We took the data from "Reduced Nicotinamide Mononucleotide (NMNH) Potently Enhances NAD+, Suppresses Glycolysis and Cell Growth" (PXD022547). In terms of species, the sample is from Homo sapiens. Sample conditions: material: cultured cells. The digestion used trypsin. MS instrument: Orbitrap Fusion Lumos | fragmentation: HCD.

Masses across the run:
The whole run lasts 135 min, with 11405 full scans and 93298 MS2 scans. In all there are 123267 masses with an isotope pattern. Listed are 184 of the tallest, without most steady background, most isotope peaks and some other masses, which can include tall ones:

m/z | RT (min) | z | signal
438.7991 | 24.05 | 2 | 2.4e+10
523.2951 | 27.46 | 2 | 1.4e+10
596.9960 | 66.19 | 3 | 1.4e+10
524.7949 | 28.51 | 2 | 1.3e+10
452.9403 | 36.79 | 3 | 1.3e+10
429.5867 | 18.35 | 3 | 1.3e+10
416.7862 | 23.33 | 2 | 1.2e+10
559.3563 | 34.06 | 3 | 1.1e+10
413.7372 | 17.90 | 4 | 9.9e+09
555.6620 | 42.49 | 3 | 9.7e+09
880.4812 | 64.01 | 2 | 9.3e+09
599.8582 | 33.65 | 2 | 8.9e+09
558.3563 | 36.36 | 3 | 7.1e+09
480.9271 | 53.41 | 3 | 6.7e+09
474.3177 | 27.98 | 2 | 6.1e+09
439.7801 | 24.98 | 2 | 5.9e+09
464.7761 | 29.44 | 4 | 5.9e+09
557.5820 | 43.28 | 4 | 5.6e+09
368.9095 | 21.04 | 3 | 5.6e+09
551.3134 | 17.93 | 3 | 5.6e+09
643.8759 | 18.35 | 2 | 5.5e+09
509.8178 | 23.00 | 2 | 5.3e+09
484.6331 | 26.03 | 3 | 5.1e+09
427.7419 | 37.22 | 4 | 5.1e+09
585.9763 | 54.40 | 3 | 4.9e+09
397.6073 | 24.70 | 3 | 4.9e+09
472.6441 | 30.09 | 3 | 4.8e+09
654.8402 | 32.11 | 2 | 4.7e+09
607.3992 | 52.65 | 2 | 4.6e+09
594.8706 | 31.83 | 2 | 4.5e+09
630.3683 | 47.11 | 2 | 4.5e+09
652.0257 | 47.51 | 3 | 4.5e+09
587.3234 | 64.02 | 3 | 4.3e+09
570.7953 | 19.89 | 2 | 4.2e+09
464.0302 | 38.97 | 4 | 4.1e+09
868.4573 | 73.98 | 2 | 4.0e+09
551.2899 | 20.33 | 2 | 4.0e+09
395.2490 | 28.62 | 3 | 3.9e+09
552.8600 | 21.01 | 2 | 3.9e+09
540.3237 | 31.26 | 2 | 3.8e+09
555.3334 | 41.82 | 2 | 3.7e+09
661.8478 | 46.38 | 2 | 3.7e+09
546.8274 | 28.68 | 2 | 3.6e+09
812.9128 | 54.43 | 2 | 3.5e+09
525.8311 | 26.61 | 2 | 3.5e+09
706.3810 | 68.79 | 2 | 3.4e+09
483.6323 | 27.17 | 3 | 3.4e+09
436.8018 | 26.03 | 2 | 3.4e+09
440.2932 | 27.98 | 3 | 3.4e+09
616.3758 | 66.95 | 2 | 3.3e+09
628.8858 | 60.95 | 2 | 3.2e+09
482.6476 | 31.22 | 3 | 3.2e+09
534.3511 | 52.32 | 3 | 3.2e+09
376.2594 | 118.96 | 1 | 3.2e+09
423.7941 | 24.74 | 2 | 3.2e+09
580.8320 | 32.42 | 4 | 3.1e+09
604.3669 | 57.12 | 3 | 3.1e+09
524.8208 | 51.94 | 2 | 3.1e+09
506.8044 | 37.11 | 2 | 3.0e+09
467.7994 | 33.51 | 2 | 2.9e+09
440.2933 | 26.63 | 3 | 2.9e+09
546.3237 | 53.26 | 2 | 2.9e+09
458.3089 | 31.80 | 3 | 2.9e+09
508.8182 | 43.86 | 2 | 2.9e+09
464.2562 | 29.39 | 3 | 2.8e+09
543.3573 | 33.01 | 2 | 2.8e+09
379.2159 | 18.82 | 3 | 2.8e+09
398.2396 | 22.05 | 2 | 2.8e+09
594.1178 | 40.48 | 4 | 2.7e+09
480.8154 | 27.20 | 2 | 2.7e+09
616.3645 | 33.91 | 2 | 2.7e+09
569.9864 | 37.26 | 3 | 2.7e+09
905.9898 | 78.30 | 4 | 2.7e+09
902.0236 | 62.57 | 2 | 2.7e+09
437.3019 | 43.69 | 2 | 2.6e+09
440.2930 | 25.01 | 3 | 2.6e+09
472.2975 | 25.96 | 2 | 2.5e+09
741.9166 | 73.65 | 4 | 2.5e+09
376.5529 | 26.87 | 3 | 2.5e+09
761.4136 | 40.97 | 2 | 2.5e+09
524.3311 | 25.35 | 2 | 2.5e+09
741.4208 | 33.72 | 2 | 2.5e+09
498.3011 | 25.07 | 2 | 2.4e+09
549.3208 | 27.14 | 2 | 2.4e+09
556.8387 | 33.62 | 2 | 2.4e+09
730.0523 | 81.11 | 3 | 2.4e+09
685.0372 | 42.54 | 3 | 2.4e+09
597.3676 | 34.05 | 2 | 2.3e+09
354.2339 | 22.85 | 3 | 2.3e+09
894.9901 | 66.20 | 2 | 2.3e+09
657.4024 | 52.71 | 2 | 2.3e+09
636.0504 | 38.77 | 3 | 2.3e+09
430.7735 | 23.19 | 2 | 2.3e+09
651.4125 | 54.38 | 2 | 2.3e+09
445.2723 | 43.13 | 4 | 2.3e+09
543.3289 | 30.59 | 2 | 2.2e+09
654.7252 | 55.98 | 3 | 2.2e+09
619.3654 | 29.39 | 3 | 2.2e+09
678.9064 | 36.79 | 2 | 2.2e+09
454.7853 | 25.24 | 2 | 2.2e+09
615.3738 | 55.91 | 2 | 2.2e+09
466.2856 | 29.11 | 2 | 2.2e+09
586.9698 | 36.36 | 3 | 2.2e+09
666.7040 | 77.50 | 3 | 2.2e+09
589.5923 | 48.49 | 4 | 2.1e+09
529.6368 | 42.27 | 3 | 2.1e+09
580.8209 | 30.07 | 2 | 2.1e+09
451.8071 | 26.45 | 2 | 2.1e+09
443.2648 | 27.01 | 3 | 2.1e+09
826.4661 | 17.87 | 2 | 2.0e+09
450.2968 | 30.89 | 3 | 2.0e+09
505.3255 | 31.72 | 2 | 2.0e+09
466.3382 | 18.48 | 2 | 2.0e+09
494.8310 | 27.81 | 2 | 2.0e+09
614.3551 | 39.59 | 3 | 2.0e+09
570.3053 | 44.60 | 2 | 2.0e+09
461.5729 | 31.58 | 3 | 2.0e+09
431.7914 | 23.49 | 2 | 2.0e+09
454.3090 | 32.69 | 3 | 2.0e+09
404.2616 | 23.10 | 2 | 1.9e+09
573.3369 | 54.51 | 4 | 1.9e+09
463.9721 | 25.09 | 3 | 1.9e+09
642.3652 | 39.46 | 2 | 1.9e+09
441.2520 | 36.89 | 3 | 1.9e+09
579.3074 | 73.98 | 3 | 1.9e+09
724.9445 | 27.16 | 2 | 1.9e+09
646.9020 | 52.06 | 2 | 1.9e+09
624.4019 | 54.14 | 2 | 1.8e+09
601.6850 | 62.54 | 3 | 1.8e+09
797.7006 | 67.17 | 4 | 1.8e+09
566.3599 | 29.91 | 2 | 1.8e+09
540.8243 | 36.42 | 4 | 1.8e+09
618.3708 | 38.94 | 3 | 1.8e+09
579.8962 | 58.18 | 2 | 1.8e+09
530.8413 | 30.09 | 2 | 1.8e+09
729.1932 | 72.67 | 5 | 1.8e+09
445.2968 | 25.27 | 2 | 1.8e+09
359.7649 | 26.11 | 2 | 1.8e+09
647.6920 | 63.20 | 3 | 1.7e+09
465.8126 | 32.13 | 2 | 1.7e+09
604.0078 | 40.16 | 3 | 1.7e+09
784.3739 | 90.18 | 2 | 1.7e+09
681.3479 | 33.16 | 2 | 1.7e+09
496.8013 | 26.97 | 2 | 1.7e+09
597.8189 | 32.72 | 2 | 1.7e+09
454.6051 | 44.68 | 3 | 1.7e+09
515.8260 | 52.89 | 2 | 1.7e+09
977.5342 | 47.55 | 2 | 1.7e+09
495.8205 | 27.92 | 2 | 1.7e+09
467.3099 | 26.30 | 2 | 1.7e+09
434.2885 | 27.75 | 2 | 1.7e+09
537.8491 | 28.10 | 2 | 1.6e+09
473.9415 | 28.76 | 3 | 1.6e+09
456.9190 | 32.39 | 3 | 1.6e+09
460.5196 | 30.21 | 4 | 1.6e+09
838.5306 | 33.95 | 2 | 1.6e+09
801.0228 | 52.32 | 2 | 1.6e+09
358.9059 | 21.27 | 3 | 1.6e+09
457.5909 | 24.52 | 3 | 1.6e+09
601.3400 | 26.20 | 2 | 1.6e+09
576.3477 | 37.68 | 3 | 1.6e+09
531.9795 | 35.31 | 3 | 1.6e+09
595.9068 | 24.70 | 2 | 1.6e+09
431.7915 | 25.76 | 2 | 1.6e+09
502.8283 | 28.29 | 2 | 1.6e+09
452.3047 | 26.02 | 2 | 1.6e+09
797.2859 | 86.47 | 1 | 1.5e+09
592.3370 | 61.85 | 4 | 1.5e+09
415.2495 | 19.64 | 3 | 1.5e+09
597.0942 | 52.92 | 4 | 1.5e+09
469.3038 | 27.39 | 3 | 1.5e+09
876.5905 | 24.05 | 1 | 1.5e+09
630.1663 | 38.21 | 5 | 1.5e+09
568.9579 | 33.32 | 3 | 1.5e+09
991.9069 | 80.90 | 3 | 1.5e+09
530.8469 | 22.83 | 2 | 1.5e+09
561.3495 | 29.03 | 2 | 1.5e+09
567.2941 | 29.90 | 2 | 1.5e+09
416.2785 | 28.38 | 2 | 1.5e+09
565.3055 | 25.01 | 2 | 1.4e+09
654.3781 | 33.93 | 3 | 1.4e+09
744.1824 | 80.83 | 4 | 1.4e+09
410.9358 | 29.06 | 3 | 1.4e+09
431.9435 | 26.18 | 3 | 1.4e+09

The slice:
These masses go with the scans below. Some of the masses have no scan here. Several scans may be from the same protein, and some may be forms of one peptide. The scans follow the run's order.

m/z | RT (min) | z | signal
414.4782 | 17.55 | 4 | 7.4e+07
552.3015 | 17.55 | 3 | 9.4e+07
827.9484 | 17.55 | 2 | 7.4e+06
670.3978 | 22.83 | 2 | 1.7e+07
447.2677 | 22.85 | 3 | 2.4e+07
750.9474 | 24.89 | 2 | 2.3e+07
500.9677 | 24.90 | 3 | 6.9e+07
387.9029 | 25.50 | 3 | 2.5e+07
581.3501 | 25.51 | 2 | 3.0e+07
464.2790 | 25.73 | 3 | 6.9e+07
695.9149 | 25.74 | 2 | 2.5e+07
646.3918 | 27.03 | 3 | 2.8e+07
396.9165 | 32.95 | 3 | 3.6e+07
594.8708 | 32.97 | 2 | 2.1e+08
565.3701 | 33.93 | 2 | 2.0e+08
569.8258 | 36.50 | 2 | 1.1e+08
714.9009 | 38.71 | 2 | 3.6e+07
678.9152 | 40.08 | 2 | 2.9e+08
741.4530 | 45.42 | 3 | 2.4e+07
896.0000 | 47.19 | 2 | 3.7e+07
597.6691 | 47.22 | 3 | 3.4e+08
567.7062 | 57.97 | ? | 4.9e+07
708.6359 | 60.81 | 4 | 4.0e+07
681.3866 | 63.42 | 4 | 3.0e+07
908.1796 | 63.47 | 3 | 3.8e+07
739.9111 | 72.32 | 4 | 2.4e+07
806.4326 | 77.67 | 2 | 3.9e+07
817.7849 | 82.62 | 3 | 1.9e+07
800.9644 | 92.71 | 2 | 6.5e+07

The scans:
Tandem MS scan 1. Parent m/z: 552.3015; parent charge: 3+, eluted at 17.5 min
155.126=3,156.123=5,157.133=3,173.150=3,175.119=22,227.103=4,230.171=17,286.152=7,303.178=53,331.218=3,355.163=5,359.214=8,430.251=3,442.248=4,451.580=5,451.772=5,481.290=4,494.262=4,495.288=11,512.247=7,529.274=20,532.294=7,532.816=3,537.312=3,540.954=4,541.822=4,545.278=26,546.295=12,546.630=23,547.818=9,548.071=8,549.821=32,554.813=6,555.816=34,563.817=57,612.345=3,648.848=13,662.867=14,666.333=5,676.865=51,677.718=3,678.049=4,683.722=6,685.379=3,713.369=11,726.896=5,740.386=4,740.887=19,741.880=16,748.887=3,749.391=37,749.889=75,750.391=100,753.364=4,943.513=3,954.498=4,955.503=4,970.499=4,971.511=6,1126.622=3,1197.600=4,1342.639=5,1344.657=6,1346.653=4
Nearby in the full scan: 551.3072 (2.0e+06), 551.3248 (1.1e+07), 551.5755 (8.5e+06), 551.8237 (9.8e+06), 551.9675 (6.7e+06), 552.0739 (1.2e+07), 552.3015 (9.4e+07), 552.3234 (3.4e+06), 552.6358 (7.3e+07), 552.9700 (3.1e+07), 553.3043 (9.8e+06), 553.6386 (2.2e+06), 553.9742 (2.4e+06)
Shortlist:
#1 [+229.1629]-EADK[+229.1629]SHPEQR | confident
Source protein: Na(+)/H(+) exchange regulatory cofactor NHE-RF1 (NHERF1, O14745)
Assignments:
175.12 → y1
303.18 → y2
529.27 → y4
666.33 → y5
753.36 → y6
555.82 → y7²⁺
648.85 → y9²⁺
359.21 → b1
430.25 → b2
545.28 → b3
451.77 → b4²⁺
495.29 → b5²⁺
1126.62 → b6
563.82 → b6²⁺
612.35 → b7²⁺
676.87 → b8²⁺
286.15 → y2-NH3
512.25 → y4-NH3
554.81 → b6-H2O²⁺
331.22 → a1
546.30 → precursor-H2O³⁺
546.63 → precursor-NH3³⁺
227.10 → internal PE
355.16 → internal PEQ
230.17 → whole tag

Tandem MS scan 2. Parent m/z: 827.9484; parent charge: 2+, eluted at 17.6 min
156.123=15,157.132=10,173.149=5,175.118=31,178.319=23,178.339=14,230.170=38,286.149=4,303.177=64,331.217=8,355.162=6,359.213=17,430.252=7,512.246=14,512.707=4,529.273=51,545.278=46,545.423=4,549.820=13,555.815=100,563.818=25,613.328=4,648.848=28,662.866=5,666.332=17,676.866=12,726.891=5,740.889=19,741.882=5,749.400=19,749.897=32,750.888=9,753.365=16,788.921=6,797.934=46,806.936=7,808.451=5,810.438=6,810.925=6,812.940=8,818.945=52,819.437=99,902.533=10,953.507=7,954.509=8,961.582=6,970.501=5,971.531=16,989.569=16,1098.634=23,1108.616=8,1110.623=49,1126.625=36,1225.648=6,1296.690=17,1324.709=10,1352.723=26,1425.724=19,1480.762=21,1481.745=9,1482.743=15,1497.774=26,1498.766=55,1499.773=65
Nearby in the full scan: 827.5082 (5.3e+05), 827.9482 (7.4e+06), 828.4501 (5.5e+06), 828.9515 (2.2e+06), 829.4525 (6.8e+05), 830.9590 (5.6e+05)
The same neutral mass as scan 1, at another charge and at about the same time. Shared peaks include scan 1's b8²⁺, y1, y2, y4, y5, y6, y7²⁺ and y9²⁺.
Shortlist:
#1 [+229.1629]-EADK[+229.1629]SHPEQR | confident
Source protein: Na(+)/H(+) exchange regulatory cofactor NHE-RF1 (NHERF1, O14745)
Assignments:
175.12 → y1
303.18 → y2
529.27 → y4
666.33 → y5
753.37 → y6
1110.62 → y7
555.82 → y7²⁺
1225.65 → y8
613.33 → y8²⁺
1296.69 → y9
648.85 → y9²⁺
359.21 → b1
430.25 → b2
545.28 → b3
902.53 → b4
989.57 → b5
1126.63 → b6
563.82 → b6²⁺
1352.72 → b8
676.87 → b8²⁺
740.89 → b9²⁺
286.15 → y2-NH3
512.25 → y4-NH3
1108.62 → b6-H2O
331.22 → a1
1098.63 → a6
818.95 → precursor-H2O²⁺
819.44 → precursor-NH3²⁺
355.16 → internal PEQ
230.17 → whole tag

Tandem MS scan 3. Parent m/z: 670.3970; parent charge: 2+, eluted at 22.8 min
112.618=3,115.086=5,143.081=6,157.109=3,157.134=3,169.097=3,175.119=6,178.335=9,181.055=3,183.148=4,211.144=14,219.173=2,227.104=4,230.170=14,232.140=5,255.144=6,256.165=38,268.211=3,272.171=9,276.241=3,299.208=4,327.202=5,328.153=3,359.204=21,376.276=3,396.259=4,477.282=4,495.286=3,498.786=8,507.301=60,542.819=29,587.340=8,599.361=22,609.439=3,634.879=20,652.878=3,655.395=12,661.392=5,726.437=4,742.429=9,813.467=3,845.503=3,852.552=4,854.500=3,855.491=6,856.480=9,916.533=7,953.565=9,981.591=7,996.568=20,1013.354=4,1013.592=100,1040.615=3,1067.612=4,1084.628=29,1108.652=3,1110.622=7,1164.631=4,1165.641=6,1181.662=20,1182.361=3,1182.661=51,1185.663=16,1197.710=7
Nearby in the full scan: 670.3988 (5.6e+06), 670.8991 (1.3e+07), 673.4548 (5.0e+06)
Shortlist:
#1 AALAPAK[+229.1629]ESPR | confident
Source protein: Treacle protein (TCOF1, Q13428)
Assignments:
175.12 → y1
272.17 → y2
359.20 → y3
845.50 → y5
916.53 → y6
1013.59 → y7
507.30 → y7²⁺
1084.63 → y8
542.82 → y8²⁺
1197.71 → y9
599.36 → y9²⁺
634.88 → y10²⁺
143.08 → b2
256.17 → b3
327.20 → b4
495.29 → b6
852.55 → b7
981.59 → b8
157.11 → y1-H2O
255.14 → y2-NH3
996.57 → y7-NH3
498.79 → y7-NH3²⁺
1067.61 → y8-NH3
477.28 → b6-H2O
115.09 → a2
299.21 → a4
661.39 → precursor-H2O²⁺
169.10 → internal AP
655.40 → internal PAK[+229.1629]E
742.43 → internal PAK[+229.1629]ES
230.17 → whole tag

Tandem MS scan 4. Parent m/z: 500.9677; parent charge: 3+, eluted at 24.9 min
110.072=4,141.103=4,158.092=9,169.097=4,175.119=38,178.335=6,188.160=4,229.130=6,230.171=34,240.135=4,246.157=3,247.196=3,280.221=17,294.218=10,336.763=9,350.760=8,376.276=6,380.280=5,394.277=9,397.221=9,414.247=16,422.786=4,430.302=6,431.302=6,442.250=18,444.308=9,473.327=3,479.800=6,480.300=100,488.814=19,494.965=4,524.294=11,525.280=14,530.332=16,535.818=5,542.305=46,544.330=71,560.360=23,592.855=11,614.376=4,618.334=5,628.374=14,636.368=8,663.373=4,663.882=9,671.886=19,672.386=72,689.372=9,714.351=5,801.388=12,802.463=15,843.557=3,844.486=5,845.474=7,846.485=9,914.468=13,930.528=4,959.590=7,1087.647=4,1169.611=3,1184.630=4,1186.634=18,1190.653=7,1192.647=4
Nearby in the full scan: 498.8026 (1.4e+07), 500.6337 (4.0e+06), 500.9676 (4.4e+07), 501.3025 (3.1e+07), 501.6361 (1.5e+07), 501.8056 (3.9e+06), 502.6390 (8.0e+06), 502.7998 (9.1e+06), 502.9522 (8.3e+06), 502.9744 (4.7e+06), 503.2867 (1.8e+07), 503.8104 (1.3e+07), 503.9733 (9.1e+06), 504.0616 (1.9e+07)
Shortlist:
#1 [+229.1629]-K[+229.1629]LSGDQPAAR | confident
Source protein: Treacle protein (TCOF1, Q13428)
Assignments:
175.12 → y1
246.16 → y2
414.25 → y4
542.31 → y5
714.35 → y7
801.39 → y8
914.47 → y9
294.22 → b1²⁺
350.76 → b2²⁺
394.28 → b3²⁺
422.79 → b4²⁺
959.59 → b5
480.30 → b5²⁺
1087.65 → b6
544.33 → b6²⁺
592.86 → b7²⁺
628.37 → b8²⁺
158.09 → y1-NH3
229.13 → y2-NH3
397.22 → y4-NH3
525.28 → y5-NH3
535.82 → b6-NH3²⁺
494.97 → precursor-H2O³⁺
141.10 → internal PA-CO
169.10 → internal PA
240.14 → internal PAA
230.17 → whole tag

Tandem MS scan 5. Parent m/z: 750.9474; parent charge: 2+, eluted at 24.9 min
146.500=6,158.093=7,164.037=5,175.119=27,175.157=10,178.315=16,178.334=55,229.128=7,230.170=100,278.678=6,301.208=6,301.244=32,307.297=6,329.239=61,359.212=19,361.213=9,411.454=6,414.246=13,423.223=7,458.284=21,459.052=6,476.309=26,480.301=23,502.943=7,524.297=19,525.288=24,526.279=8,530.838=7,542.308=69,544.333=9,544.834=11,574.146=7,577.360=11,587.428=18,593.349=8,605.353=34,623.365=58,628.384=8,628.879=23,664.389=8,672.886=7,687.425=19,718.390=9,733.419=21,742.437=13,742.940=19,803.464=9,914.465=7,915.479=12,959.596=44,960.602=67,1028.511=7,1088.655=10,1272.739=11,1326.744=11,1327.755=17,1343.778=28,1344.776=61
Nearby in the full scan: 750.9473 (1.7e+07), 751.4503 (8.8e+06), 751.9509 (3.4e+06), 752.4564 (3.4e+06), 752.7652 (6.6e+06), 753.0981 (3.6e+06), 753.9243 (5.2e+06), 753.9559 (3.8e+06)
Same neutral mass as scan 4, at another charge and at about the same time. Recurring here: scan 4's b5, b5²⁺, b6²⁺, b8²⁺, y1, y4, y5 and y9.
Shortlist:
#1 [+229.1629]-K[+229.1629]LSGDQPAAR | probable
Source protein: Treacle protein (TCOF1, Q13428)
Assignments:
175.12 → y1
414.25 → y4
542.31 → y5
914.47 → y9
587.43 → b1
959.60 → b5
480.30 → b5²⁺
544.33 → b6²⁺
628.38 → b8²⁺
158.09 → y1-NH3
229.13 → y2-NH3
525.29 → y5-NH3
742.44 → precursor-NH3²⁺
230.17 → whole tag
544.83 → b6²⁺ 13C
742.94 → precursor-NH3²⁺ 13C

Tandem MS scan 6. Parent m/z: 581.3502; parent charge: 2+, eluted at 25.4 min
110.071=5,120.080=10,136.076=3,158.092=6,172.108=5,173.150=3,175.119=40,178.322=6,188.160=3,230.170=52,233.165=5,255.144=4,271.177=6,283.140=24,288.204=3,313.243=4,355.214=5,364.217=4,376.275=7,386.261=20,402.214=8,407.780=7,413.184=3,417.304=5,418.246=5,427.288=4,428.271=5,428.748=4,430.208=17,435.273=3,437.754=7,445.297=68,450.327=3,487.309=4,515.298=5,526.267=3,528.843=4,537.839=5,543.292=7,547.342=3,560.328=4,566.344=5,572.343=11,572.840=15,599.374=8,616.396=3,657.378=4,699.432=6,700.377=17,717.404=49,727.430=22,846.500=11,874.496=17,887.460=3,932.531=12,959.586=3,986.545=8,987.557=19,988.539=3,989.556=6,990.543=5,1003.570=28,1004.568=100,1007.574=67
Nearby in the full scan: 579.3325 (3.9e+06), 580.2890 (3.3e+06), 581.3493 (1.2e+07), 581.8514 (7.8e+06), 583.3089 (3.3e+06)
Shortlist:
#1 SK[+229.1629]PGQFIR | confident
Source protein: Na(+)/H(+) exchange regulatory cofactor NHE-RF1 (NHERF1, O14745)
Assignments:
175.12 → y1
288.20 → y2
435.27 → y3
717.40 → y6
537.84 → y7²⁺
445.30 → b2
599.37 → b4
727.43 → b5
364.22 → b5²⁺
874.50 → b6
437.75 → b6²⁺
158.09 → y1-NH3
271.18 → y2-NH3
418.25 → y3-NH3
700.38 → y6-NH3
427.29 → b2-H2O
428.27 → b2-NH3
355.21 → b5-H2O²⁺
428.75 → b6-H2O²⁺
417.30 → a2
699.43 → a5
846.50 → a6
572.34 → precursor-H2O²⁺
572.84 → precursor-NH3²⁺
283.14 → internal PGQ
430.21 → internal PGQF
543.29 → internal PGQFI
120.08 → immonium F
230.17 → whole tag

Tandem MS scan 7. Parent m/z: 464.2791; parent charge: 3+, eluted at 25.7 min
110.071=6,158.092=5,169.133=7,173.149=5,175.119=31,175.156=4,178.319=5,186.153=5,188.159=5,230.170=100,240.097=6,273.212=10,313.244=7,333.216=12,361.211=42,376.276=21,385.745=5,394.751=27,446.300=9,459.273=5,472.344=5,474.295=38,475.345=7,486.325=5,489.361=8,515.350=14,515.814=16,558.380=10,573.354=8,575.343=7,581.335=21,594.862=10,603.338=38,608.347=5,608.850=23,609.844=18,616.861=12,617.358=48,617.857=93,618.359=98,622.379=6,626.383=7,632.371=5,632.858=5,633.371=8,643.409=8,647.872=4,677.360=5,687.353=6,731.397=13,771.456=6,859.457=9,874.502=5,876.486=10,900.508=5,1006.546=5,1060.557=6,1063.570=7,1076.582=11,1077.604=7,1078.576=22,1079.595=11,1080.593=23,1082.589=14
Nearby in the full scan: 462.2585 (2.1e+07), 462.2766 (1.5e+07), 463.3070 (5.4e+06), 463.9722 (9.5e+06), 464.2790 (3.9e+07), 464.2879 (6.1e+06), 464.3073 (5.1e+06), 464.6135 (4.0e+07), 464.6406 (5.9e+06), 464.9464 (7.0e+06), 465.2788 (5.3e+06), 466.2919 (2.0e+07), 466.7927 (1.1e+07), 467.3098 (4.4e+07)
Shortlist:
#1 [+229.1629]-MIEQQK[+229.1629]R | confident
Source protein: U5 small nuclear ribonucleoprotein 40 kDa protein (SNRNP40, Q96DI7)
Assignments:
175.12 → y1
394.75 → y4²⁺
459.27 → y5²⁺
515.81 → y6²⁺
361.21 → b1
474.30 → b2
603.34 → b3
731.40 → b4
859.46 → b5
158.09 → y1-NH3
515.35 → y2-NH3
643.41 → y3-NH3
900.51 → y5-NH3
333.22 → a1
446.30 → a2
575.34 → a3
230.17 → whole tag

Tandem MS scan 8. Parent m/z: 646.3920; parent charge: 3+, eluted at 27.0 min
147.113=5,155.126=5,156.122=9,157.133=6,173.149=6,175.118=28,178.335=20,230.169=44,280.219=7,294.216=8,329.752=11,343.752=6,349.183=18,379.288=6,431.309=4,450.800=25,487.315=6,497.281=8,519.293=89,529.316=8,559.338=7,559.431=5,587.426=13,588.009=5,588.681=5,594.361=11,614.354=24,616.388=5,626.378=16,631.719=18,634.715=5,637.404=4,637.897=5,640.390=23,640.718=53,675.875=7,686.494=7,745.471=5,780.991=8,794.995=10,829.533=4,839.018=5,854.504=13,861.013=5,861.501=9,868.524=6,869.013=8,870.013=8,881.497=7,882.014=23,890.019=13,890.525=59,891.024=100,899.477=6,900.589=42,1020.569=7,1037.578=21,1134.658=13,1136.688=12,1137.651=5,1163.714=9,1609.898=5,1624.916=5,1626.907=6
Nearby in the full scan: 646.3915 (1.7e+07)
Shortlist:
#1 [+229.1629]-K[+229.1629]VVDTTK[+229.1629]ESSR | confident
Source protein: Treacle protein (TCOF1, Q13428)
Assignments:
175.12 → y1
349.18 → y3
1037.58 → y7
519.29 → y7²⁺
675.88 → y10²⁺
587.43 → b1
294.22 → b1²⁺
686.49 → b2
343.75 → b2²⁺
900.59 → b4
450.80 → b4²⁺
795.00 → b8²⁺
559.43 → a1
640.39 → precursor-H2O³⁺
640.72 → precursor-NH3³⁺
230.17 → whole tag

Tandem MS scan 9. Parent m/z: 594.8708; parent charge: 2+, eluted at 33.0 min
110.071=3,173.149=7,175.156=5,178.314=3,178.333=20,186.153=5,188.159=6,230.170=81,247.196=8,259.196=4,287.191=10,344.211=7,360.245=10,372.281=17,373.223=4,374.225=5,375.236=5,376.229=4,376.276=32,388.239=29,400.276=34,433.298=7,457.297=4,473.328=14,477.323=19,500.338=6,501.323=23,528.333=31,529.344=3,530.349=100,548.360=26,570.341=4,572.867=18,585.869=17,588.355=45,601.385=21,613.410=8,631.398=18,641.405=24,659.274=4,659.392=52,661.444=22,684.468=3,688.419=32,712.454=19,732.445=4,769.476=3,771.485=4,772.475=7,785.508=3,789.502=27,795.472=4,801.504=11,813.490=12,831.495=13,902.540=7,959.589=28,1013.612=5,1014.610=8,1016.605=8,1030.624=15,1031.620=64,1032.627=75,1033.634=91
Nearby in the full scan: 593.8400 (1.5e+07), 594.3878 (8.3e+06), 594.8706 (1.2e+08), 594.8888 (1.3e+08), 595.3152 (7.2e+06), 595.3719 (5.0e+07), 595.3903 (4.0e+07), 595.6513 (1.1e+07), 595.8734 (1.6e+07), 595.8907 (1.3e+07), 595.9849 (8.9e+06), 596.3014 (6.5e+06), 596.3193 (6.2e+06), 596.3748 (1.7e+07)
Shortlist:
#1 [+229.1629]-GTISAPGK[+229.1629] | confident
Source protein: Treacle protein (TCOF1, Q13428)
Assignments:
376.28 → y1
433.30 → y2
530.35 → y3
601.39 → y4
688.42 → y5
801.50 → y6
287.19 → b1
388.24 → b2
501.32 → b3
588.36 → b4
659.39 → b5
570.34 → b4-H2O
259.20 → a1
360.25 → a2
473.33 → a3
631.40 → a5
585.87 → precursor-H2O²⁺
230.17 → whole tag

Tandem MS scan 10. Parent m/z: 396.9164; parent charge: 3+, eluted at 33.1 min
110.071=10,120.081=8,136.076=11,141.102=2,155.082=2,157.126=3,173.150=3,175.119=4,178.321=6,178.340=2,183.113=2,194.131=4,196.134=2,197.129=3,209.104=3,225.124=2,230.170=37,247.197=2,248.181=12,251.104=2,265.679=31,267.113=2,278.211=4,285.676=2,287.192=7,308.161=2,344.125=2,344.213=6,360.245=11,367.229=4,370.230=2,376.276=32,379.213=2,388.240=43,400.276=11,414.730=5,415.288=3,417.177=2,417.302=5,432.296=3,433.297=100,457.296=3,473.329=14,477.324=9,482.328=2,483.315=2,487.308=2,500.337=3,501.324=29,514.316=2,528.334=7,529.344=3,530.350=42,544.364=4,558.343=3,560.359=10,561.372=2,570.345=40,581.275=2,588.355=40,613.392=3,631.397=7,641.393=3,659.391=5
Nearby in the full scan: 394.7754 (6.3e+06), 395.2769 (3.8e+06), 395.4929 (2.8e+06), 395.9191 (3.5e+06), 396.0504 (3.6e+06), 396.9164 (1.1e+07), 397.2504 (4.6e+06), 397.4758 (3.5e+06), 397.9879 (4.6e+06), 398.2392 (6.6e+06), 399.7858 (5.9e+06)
Same neutral mass as scan 9, in a different charge state and at about the same time. Shared peaks include that scan's b1, b2, b3, b4, b5, y1, y2 and y3.
Shortlist:
#1 [+229.1629]-GTISAPGK[+229.1629] | confident
Source protein: Treacle protein (TCOF1, Q13428)
Assignments:
376.28 → y1
433.30 → y2
530.35 → y3
265.68 → y3²⁺
287.19 → b1
388.24 → b2
501.32 → b3
588.36 → b4
659.39 → b5
415.29 → y2-H2O
370.23 → b2-H2O
483.32 → b3-H2O
570.35 → b4-H2O
360.25 → a2
473.33 → a3
560.36 → a4
631.40 → a5
155.08 → internal PG
230.17 → whole tag

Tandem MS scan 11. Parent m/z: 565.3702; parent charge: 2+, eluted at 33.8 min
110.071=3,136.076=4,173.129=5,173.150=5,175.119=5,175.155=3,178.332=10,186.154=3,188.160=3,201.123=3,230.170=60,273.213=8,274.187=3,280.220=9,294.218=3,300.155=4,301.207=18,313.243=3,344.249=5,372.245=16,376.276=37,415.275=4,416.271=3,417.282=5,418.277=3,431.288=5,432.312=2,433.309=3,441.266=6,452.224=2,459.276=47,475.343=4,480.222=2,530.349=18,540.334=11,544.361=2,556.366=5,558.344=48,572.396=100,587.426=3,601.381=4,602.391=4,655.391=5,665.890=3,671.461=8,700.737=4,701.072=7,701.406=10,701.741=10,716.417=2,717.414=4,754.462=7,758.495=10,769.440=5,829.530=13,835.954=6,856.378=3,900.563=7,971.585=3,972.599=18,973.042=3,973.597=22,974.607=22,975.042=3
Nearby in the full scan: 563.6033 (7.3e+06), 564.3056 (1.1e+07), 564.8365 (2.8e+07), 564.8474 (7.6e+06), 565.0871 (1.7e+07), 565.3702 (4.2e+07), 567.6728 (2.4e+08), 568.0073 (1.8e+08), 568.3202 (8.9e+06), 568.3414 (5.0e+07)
Shortlist:
#1 [+229.1629]-AASVPVK[+229.1629] | confident
Source protein: Treacle protein (TCOF1, Q13428)
Assignments:
376.28 → y1
475.34 → y2
572.40 → y3
671.46 → y4
758.50 → y5
829.53 → y6
415.28 → y6²⁺
301.21 → b1
372.25 → b2
459.28 → b3
558.34 → b4
655.39 → b5
754.46 → b6
441.27 → b3-H2O
540.33 → b4-H2O
273.21 → a1
344.25 → a2
431.29 → a3
530.35 → a4
556.37 → precursor-H2O²⁺
230.17 → whole tag

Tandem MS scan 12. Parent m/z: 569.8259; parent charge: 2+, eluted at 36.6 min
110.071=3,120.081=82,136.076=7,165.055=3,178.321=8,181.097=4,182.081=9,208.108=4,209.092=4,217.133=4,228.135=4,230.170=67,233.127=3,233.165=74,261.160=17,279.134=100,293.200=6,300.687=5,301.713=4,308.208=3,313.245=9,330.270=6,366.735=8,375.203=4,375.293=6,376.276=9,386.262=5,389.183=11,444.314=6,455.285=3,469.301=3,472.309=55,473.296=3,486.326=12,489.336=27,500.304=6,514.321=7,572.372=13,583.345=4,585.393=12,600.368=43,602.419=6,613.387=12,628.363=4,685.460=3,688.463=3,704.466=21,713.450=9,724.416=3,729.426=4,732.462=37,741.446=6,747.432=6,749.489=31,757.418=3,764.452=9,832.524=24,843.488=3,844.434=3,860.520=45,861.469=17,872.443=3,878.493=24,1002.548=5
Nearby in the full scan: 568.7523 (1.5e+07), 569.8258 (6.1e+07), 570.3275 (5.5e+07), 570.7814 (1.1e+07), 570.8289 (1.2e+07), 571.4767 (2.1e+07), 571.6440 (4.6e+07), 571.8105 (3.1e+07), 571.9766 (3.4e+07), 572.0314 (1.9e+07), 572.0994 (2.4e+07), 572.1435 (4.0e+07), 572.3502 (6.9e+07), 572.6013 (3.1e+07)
Shortlist:
#1 FLNK[+229.1629]QPY | probable
Source protein: Lysosomal protective protein (CTSA, P10619)
Assignments:
182.08 → y1
279.13 → y2
764.45 → y4
878.49 → y5
261.16 → b2
375.20 → b3
732.46 → b4
366.74 → b4²⁺
860.52 → b5
389.18 → y3-H2O
861.47 → y5-NH3
843.49 → b5-NH3
233.17 → a2
704.47 → a4
832.52 → a5
228.14 → internal LN
444.31 → internal NK[+229.1629]-CO
472.31 → internal NK[+229.1629]
486.33 → internal K[+229.1629]Q
585.39 → internal LNK[+229.1629]
600.37 → internal NK[+229.1629]Q
713.45 → internal LNK[+229.1629]Q
120.08 → immonium F
136.08 → immonium Y
230.17 → whole tag

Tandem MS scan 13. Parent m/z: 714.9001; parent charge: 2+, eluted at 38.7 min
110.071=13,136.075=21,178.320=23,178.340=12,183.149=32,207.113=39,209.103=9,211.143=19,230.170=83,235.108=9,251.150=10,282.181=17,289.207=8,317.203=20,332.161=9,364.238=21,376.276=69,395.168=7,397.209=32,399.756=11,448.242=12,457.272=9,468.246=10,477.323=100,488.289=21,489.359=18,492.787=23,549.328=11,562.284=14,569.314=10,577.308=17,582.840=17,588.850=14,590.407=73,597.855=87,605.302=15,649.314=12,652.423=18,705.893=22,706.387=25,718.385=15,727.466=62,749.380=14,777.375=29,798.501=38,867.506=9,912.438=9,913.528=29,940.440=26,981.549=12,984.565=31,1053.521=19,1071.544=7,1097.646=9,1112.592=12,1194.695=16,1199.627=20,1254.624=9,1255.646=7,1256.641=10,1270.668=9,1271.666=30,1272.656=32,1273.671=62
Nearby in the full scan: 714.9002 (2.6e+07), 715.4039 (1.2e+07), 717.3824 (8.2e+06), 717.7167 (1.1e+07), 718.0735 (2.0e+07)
Shortlist:
#1 [+229.1629]-SMNSQYLK[+229.1629] | confident
Source protein: Lysosomal protective protein (CTSA, P10619)
Assignments:
376.28 → y1
489.36 → y2
652.42 → y3
867.51 → y5
981.55 → y6
1112.59 → y7
317.20 → b1
448.24 → b2
562.28 → b3
649.31 → b4
777.38 → b5
940.44 → b6
1053.52 → b7
289.21 → a1
749.38 → a5
912.44 → a6
705.89 → precursor-H2O²⁺
706.39 → precursor-NH3²⁺
136.08 → immonium Y
230.17 → whole tag

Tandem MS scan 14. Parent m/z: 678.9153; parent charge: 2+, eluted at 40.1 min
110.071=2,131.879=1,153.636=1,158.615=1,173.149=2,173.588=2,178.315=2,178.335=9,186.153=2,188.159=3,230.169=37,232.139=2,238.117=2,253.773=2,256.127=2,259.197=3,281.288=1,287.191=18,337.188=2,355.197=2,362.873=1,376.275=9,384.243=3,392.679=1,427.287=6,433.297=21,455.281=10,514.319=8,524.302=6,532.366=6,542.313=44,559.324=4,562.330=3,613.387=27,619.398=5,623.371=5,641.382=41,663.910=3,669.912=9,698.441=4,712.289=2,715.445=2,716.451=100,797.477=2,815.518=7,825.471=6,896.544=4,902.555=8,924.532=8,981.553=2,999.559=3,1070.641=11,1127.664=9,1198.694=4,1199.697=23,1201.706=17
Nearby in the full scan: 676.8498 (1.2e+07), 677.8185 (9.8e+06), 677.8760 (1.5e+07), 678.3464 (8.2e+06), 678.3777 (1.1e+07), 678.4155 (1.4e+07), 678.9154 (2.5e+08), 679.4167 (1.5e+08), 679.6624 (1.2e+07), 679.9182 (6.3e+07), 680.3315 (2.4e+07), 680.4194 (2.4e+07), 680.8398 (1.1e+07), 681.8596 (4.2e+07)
Shortlist:
#1 [+229.1629]-GPASVPSVGK[+229.1629] | confident
Source protein: Treacle protein (TCOF1, Q13428)
Assignments:
376.28 → y1
433.30 → y2
532.37 → y3
619.40 → y4
716.45 → y5
815.52 → y6
902.56 → y7
1070.64 → y9
287.19 → b1
384.24 → b2
455.28 → b3
542.31 → b4
641.38 → b5
825.47 → b7
924.53 → b8
981.55 → b9
698.44 → y5-H2O
524.30 → b4-H2O
623.37 → b5-H2O
259.20 → a1
427.29 → a3
514.32 → a4
613.39 → a5
797.48 → a7
896.54 → a8
669.91 → precursor-H2O²⁺
355.20 → internal PASV
230.17 → whole tag

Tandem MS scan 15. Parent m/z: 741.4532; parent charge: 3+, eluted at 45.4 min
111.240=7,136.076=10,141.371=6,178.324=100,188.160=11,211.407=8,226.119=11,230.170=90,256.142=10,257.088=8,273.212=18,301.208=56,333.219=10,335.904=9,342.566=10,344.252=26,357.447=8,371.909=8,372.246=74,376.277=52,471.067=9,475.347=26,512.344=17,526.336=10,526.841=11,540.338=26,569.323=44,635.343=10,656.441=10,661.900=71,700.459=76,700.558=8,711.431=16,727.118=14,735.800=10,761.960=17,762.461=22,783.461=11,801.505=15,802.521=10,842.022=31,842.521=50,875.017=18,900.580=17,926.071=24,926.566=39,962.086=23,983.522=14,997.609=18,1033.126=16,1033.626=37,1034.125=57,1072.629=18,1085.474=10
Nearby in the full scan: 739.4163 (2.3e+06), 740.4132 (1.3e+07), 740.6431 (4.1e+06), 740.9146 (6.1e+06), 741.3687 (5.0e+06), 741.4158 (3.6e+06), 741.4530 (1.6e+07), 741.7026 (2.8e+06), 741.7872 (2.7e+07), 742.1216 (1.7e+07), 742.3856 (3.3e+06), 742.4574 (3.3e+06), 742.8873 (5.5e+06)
Shortlist:
#1 [+229.1629]-AAPAPGK[+229.1629]VGDVTPQVK[+229.1629] | confident
Source protein: Treacle protein (TCOF1, Q13428)
Assignments:
376.28 → y1
475.35 → y2
700.46 → y4
801.51 → y5
900.58 → y6
1072.63 → y8
842.02 → y12²⁺
926.07 → y14²⁺
301.21 → b1
372.25 → b2
540.34 → b4
526.34 → b7²⁺
661.90 → b10²⁺
711.43 → b11²⁺
761.96 → b12²⁺
997.61 → y7-H2O
273.21 → a1
344.25 → a2
512.34 → a4
226.12 → internal PQ
783.46 → internal PGK[+229.1629]VGD
230.17 → whole tag
526.84 → b7²⁺ 13C
762.46 → b12²⁺ 13C
842.52 → y12²⁺ 13C
926.57 → y14²⁺ 13C

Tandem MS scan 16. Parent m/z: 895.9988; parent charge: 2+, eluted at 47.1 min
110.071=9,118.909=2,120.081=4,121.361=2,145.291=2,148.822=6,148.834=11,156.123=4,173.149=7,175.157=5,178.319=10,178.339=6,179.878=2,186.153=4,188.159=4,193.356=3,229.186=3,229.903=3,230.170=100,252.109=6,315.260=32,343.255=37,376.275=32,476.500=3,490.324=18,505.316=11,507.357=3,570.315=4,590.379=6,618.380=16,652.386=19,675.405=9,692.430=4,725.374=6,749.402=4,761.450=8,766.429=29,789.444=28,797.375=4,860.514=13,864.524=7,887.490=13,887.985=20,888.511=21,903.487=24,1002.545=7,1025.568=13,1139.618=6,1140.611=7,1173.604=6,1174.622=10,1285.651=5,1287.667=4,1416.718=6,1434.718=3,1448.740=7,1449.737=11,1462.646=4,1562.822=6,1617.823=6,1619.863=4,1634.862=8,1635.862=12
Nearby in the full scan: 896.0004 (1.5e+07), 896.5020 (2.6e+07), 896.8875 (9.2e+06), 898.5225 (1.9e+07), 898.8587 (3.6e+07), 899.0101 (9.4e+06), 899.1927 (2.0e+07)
Shortlist:
#1 [+229.1629]-IFQGNVHNFEK[+229.1629] | confident
Source protein: U5 small nuclear ribonucleoprotein 40 kDa protein (SNRNP40, Q96DI7)
Assignments:
376.28 → y1
505.32 → y2
652.39 → y3
766.43 → y4
903.49 → y5
1002.55 → y6
1173.60 → y8
1448.74 → y10
343.26 → b1
490.32 → b2
618.38 → b3
675.41 → b4
789.44 → b5
888.51 → b6
1025.57 → b7
1139.62 → b8
570.32 → b8²⁺
749.40 → y4-NH3
315.26 → a1
590.38 → a3
761.45 → a5
860.51 → a6
887.49 → precursor-NH3²⁺
252.11 → internal HN
110.07 → immonium H
120.08 → immonium F
230.17 → whole tag
887.99 → precursor-NH3²⁺ 13C
1449.74 → y10 13C

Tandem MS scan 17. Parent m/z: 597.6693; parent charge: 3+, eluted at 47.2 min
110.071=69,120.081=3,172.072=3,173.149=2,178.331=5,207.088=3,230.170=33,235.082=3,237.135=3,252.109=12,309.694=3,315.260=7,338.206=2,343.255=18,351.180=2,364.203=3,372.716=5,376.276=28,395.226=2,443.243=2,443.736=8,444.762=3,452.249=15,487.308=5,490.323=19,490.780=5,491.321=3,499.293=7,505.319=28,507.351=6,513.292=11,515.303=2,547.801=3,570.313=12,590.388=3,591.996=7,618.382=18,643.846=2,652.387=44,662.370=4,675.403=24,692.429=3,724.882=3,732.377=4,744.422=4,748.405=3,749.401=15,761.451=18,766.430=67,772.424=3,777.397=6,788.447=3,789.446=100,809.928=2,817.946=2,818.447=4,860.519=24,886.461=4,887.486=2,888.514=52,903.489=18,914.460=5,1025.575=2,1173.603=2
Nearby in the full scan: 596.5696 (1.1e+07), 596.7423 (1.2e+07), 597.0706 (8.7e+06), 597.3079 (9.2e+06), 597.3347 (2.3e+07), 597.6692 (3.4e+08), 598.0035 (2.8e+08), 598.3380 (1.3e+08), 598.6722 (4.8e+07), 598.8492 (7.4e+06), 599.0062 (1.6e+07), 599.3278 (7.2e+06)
Same neutral mass as scan 16, in a different charge state and at about the same time. The peaks in common include that scan's b6, b7, b8²⁺, y1, y2, y3, y4 and y5.
Shortlist:
#1 [+229.1629]-IFQGNVHNFEK[+229.1629] | confident
Source protein: U5 small nuclear ribonucleoprotein 40 kDa protein (SNRNP40, Q96DI7)
Assignments:
376.28 → y1
505.32 → y2
652.39 → y3
766.43 → y4
903.49 → y5
452.25 → y5²⁺
724.88 → y10²⁺
343.26 → b1
490.32 → b2
618.38 → b3
675.40 → b4
789.45 → b5
888.51 → b6
1025.58 → b7
513.29 → b7²⁺
570.31 → b8²⁺
643.85 → b9²⁺
487.31 → y2-H2O
749.40 → y4-NH3
886.46 → y5-NH3
443.24 → y5-H2O²⁺
443.74 → y5-NH3²⁺
772.42 → b5-NH3
315.26 → a1
590.39 → a3
761.45 → a5
860.52 → a6
592.00 → precursor-NH3³⁺
172.07 → internal GN
237.14 → internal VH
252.11 → internal HN
351.18 → internal NVH
110.07 → immonium H
120.08 → immonium F
230.17 → whole tag

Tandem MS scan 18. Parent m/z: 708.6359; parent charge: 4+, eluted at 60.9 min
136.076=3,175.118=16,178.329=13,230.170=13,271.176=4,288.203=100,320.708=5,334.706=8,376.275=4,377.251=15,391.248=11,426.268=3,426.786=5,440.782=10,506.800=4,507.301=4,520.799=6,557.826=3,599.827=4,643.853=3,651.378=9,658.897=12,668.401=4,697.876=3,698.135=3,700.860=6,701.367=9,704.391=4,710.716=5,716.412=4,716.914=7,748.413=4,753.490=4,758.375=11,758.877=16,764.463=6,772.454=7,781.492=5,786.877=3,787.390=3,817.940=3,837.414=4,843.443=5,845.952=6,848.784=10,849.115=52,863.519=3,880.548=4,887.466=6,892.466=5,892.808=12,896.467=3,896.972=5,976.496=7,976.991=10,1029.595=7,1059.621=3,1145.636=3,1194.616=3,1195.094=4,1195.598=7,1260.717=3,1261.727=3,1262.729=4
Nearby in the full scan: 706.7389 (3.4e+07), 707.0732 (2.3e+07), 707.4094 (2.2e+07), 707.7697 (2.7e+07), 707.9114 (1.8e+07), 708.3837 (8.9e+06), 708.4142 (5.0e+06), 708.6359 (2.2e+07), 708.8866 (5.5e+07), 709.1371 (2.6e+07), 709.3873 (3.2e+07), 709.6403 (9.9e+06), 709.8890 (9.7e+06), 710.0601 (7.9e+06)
Shortlist:
#1 [+229.1629]-RGPQLVC[+57.0215]TGSDDGTVK[+229.1629]LWDIR | confident
Source protein: U5 small nuclear ribonucleoprotein 40 kDa protein (SNRNP40, Q96DI7)
Assignments:
175.12 → y1
288.20 → y2
658.90 → y9²⁺
716.41 → y10²⁺
845.95 → y13²⁺
896.47 → y14²⁺
976.50 → y15²⁺
668.40 → b4
334.71 → b4²⁺
781.49 → b5
391.25 → b5²⁺
880.55 → b6
440.78 → b6²⁺
520.80 → b7²⁺
599.83 → b9²⁺
700.86 → b11²⁺
758.38 → b12²⁺
786.88 → b13²⁺
837.41 → b14²⁺
710.72 → b16³⁺
748.41 → b17³⁺
848.78 → b19³⁺
271.18 → y2-NH3
887.47 → y14-H2O²⁺
426.27 → b2-NH3
651.38 → b4-NH3
764.46 → b5-NH3
863.52 → b6-NH3
753.49 → a5
704.39 → precursor-NH3⁴⁺
772.45 → internal K[+229.1629]LWD
230.17 → whole tag
701.37 → b11²⁺ 13C
716.91 → y10²⁺ 13C
758.88 → b12²⁺ 13C
896.97 → y14²⁺ 13C
976.99 → y15²⁺ 13C

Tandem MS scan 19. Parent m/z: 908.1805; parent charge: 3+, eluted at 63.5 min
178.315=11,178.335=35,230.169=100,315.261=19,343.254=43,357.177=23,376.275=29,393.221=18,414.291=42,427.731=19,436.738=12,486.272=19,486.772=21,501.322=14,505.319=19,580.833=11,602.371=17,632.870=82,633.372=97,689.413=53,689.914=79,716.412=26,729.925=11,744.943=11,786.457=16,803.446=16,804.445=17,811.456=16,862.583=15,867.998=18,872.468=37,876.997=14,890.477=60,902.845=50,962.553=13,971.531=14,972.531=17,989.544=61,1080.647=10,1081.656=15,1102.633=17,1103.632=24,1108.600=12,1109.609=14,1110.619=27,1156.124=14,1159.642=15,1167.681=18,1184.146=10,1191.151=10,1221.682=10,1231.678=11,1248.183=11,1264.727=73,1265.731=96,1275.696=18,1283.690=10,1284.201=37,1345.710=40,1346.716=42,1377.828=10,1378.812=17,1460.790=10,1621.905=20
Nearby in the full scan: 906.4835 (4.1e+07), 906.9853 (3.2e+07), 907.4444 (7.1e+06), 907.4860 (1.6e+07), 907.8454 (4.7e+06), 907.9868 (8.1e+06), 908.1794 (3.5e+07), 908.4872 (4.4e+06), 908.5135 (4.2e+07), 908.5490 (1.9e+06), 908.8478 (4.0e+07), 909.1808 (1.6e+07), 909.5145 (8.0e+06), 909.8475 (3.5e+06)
Shortlist:
#1 [+229.1629]-LASTNSSVLGADLPSSMK[+229.1629]EK[+229.1629] | confident
Source protein: Treacle protein (TCOF1, Q13428)
Assignments:
376.28 → y1
505.32 → y2
862.58 → y3
1080.65 → y5
1167.68 → y6
1264.73 → y7
632.87 → y7²⁺
1377.83 → y8
689.41 → y8²⁺
343.25 → b1
414.29 → b2
501.32 → b3
602.37 → b4
716.41 → b5
803.45 → b6
890.48 → b7
989.54 → b8
1102.63 → b9
1159.64 → b10
1345.71 → b12
1109.61 → b18²⁺
872.47 → b7-H2O
971.53 → b8-H2O
315.26 → a1
357.18 → internal LGAD
230.17 → whole tag
633.37 → y7²⁺ 13C
689.91 → y8²⁺ 13C
972.53 → b8-H2O 13C
1265.73 → y7 13C
1346.72 → b12 13C

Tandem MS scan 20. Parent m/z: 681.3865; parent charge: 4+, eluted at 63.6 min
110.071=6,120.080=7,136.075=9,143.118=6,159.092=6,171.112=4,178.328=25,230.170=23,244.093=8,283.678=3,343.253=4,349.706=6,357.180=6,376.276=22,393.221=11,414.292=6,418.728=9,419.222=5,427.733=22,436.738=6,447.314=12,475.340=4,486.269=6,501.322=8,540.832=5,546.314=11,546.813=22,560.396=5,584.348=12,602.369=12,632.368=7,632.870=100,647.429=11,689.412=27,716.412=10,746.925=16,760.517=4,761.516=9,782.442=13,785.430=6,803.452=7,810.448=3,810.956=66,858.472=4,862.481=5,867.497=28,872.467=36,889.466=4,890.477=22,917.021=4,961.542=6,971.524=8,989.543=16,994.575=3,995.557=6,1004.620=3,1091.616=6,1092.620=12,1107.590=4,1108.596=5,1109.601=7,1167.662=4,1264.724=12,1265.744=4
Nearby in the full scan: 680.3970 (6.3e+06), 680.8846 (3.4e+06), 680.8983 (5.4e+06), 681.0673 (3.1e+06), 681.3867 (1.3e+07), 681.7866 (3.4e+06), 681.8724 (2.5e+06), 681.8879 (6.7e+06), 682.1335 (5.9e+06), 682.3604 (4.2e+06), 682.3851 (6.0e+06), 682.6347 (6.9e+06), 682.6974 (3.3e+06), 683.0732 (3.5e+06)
The same neutral mass as scan 19, in a different charge state and at about the same time. Recurring here: that scan's b7, b8, b18²⁺, y1, y6, y7, y7²⁺ and y8²⁺.
Shortlist:
#1 [+229.1629]-LASTNSSVLGADLPSSMK[+229.1629]EK[+229.1629] | confident
Source protein: Treacle protein (TCOF1, Q13428)
Assignments:
376.28 → y1
540.83 → y5²⁺
1167.66 → y6
584.35 → y6²⁺
1264.72 → y7
632.87 → y7²⁺
689.41 → y8²⁺
746.93 → y9²⁺
782.44 → y10²⁺
810.96 → y11²⁺
867.50 → y12²⁺
917.02 → y13²⁺
343.25 → b1
414.29 → b2
501.32 → b3
602.37 → b4
716.41 → b5
803.45 → b6
890.48 → b7
989.54 → b8
1109.60 → b18²⁺
995.56 → y15-NH3²⁺
785.43 → b6-H2O
872.47 → b7-H2O
971.52 → b8-H2O
862.48 → a7
143.12 → internal LG-CO
171.11 → internal LG
244.09 → internal GAD
357.18 → internal LGAD
889.47 → internal PSSMK[+229.1629]E
230.17 → whole tag

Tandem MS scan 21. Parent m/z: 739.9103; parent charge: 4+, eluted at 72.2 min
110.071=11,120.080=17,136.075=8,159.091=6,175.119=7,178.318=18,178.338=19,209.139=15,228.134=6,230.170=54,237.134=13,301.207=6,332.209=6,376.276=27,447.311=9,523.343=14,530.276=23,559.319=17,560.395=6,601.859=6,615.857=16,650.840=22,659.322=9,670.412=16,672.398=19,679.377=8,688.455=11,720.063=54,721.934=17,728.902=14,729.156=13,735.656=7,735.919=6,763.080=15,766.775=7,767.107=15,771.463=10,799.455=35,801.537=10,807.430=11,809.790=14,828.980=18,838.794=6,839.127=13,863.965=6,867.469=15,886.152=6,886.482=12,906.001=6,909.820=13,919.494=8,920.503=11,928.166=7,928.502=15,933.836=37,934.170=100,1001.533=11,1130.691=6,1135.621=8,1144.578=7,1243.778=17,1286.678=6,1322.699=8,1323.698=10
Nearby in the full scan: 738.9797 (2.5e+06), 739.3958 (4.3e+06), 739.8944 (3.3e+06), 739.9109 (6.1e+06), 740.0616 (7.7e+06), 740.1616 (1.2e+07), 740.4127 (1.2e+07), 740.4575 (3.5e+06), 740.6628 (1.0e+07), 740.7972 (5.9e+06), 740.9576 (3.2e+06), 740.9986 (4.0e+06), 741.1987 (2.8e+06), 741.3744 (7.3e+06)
Shortlist:
#1 [+229.1629]-AGGDETK[+229.1629]LLVVDRETDEFFK[+229.1629] | confident
Source protein: Na(+)/H(+) exchange regulatory cofactor NHE-RF1 (NHERF1, O14745)
Assignments:
376.28 → y1
523.34 → y2
670.41 → y3
799.46 → y4
1144.58 → y7
650.84 → y8²⁺
807.43 → y11²⁺
863.97 → y12²⁺
920.50 → y13²⁺
766.78 → y15³⁺
809.79 → y16³⁺
886.15 → y19³⁺
301.21 → b1
530.28 → b4
659.32 → b5
559.32 → b7²⁺
615.86 → b8²⁺
672.40 → b9²⁺
721.93 → b10²⁺
771.46 → b11²⁺
828.98 → b12²⁺
720.06 → b16³⁺
763.08 → b17³⁺
735.66 → precursor-NH3⁴⁺
120.08 → immonium F
230.17 → whole tag
767.11 → y15³⁺ 13C
886.48 → y19³⁺ 13C

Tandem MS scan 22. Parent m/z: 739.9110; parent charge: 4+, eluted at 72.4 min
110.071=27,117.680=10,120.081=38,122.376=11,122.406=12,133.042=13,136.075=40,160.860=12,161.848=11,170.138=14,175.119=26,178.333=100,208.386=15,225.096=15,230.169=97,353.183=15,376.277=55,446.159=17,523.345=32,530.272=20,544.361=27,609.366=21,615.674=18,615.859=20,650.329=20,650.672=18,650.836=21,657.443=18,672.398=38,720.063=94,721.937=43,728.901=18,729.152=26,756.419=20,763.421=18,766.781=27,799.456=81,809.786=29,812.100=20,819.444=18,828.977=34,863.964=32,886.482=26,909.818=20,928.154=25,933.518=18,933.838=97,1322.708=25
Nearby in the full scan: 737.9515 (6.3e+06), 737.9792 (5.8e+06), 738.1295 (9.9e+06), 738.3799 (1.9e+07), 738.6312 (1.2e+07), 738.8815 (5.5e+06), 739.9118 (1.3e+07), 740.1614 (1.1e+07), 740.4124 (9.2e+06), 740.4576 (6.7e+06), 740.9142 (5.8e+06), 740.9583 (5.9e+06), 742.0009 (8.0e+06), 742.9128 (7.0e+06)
Same precursor as scan 21 and at about the same time. The peaks in common include scan 21's b16³⁺, y1, y2, y4, y8²⁺, y12²⁺, y15³⁺ and y16³⁺.
Shortlist:
#1 [+229.1629]-AGGDETK[+229.1629]LLVVDRETDEFFK[+229.1629] | probable
Source protein: Na(+)/H(+) exchange regulatory cofactor NHE-RF1 (NHERF1, O14745)
Assignments:
376.28 → y1
523.35 → y2
799.46 → y4
650.84 → y8²⁺
863.96 → y12²⁺
766.78 → y15³⁺
809.79 → y16³⁺
530.27 → b4
615.86 → b8²⁺
672.40 → b9²⁺
721.94 → b10²⁺
828.98 → b12²⁺
720.06 → b16³⁺
812.10 → b18³⁺
120.08 → immonium F
230.17 → whole tag

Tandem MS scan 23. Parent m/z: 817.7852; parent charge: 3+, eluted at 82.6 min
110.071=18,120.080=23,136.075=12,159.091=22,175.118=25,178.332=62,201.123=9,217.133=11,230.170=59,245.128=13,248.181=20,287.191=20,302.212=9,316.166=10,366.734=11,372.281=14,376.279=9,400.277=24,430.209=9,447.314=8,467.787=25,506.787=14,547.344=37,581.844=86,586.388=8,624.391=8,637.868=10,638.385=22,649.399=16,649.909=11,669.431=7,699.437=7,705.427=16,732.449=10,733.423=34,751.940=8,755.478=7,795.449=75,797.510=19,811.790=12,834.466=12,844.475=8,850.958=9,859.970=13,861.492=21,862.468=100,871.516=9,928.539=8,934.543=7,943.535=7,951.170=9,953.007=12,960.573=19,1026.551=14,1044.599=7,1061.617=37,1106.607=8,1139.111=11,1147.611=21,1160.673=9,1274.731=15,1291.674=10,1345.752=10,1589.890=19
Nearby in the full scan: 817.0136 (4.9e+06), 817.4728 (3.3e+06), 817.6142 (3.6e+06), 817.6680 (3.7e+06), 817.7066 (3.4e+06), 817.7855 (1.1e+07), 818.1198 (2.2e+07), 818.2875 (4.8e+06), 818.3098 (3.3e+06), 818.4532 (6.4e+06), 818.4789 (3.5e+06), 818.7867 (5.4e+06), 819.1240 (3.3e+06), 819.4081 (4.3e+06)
Shortlist:
#1 [+229.1629]-GIFWEPFANVTVEEAK[+229.1629]R | confident
Source protein: FIGNL1-interacting regulator of recombination and mitosis (FIRRM, Q9NSG2)
Assignments:
175.12 → y1
302.21 → y3²⁺
732.45 → y4
366.73 → y4²⁺
861.49 → y5
960.57 → y6
1061.62 → y7
1160.67 → y8
1274.73 → y9
637.87 → y9²⁺
1345.75 → y10
1589.89 → y12
795.45 → y12²⁺
859.97 → y13²⁺
953.01 → y14²⁺
1026.55 → y15²⁺
287.19 → b1
400.28 → b2
547.34 → b3
733.42 → b4
862.47 → b5
1106.61 → b7
1291.67 → b9
1139.11 → b16²⁺
586.39 → y3-NH3
844.48 → y5-NH3
943.54 → y6-NH3
1044.60 → y7-NH3
850.96 → y13-H2O²⁺
372.28 → a2
705.43 → a4
811.79 → precursor-H2O³⁺
201.12 → internal VT
217.13 → internal PF-CO
245.13 → internal PF
316.17 → internal PFA
430.21 → internal PFAN
120.08 → immonium F
159.09 → immonium W
230.17 → whole tag

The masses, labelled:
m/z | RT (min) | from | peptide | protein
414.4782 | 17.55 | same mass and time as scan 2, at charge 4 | [+229.1629]-EADK[+229.1629]SHPEQR | NHERF1
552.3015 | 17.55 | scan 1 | [+229.1629]-EADK[+229.1629]SHPEQR | NHERF1
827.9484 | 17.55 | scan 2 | [+229.1629]-EADK[+229.1629]SHPEQR | NHERF1
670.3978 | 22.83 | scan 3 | AALAPAK[+229.1629]ESPR | TCOF1
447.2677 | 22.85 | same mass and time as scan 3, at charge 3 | AALAPAK[+229.1629]ESPR | TCOF1
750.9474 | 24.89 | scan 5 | [+229.1629]-K[+229.1629]LSGDQPAAR | TCOF1
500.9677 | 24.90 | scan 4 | [+229.1629]-K[+229.1629]LSGDQPAAR | TCOF1
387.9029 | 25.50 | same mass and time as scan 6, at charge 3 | SK[+229.1629]PGQFIR | NHERF1
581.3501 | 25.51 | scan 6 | SK[+229.1629]PGQFIR | NHERF1
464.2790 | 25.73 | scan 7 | [+229.1629]-MIEQQK[+229.1629]R | SNRNP40
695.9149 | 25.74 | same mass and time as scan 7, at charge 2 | [+229.1629]-MIEQQK[+229.1629]R | SNRNP40
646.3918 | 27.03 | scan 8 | [+229.1629]-K[+229.1629]VVDTTK[+229.1629]ESSR | TCOF1
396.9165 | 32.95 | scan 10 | [+229.1629]-GTISAPGK[+229.1629] | TCOF1
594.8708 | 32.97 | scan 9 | [+229.1629]-GTISAPGK[+229.1629] | TCOF1
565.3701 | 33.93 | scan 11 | [+229.1629]-AASVPVK[+229.1629] | TCOF1
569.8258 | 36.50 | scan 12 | FLNK[+229.1629]QPY | CTSA
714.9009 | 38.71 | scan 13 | [+229.1629]-SMNSQYLK[+229.1629] | CTSA
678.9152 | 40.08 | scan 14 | [+229.1629]-GPASVPSVGK[+229.1629] | TCOF1
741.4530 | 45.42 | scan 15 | [+229.1629]-AAPAPGK[+229.1629]VGDVTPQVK[+229.1629] | TCOF1
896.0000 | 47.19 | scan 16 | [+229.1629]-IFQGNVHNFEK[+229.1629] | SNRNP40
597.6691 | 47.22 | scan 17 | [+229.1629]-IFQGNVHNFEK[+229.1629] | SNRNP40
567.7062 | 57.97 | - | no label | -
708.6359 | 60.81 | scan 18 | [+229.1629]-RGPQLVC[+57.0215]TGSDDGTVK[+229.1629]LWDIR | SNRNP40
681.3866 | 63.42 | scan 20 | [+229.1629]-LASTNSSVLGADLPSSMK[+229.1629]EK[+229.1629] | TCOF1
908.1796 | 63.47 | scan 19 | [+229.1629]-LASTNSSVLGADLPSSMK[+229.1629]EK[+229.1629] | TCOF1
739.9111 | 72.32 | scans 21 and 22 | [+229.1629]-AGGDETK[+229.1629]LLVVDRETDEFFK[+229.1629] | NHERF1
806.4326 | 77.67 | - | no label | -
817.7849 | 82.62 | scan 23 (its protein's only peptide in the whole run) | [+229.1629]-GIFWEPFANVTVEEAK[+229.1629]R | FIRRM (rests on one peptide)
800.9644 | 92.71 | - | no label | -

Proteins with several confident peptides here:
- Scans 1, 2, 6, 21 and 22: 3 peptides of Na(+)/H(+) exchange regulatory cofactor NHE-RF1 (NHERF1, O14745). These scans cover residues 139-148, 173-180 and 221-240 of its 358 residues.
- Scans 3, 4, 5, 8, 9, 10, 11, 14, 15, 19 and 20: 8 peptides of Treacle protein (TCOF1, Q13428). These scans cover residues 105-124, 238-253, 726-732, 804-811, 843-852, 898-908, 1329-1339 and 1348-1357 of its 1488 residues.
- Scans 7, 16, 17 and 18: 3 peptides of U5 small nuclear ribonucleoprotein 40 kDa protein (SNRNP40, Q96DI7). These scans cover residues 1-7, 162-182 and 276-286 of its 357 residues.
- Scans 12 and 13: 2 peptides of Lysosomal protective protein (CTSA, P10619). These scans cover residues 376-383 and 474-480 of its 480 residues.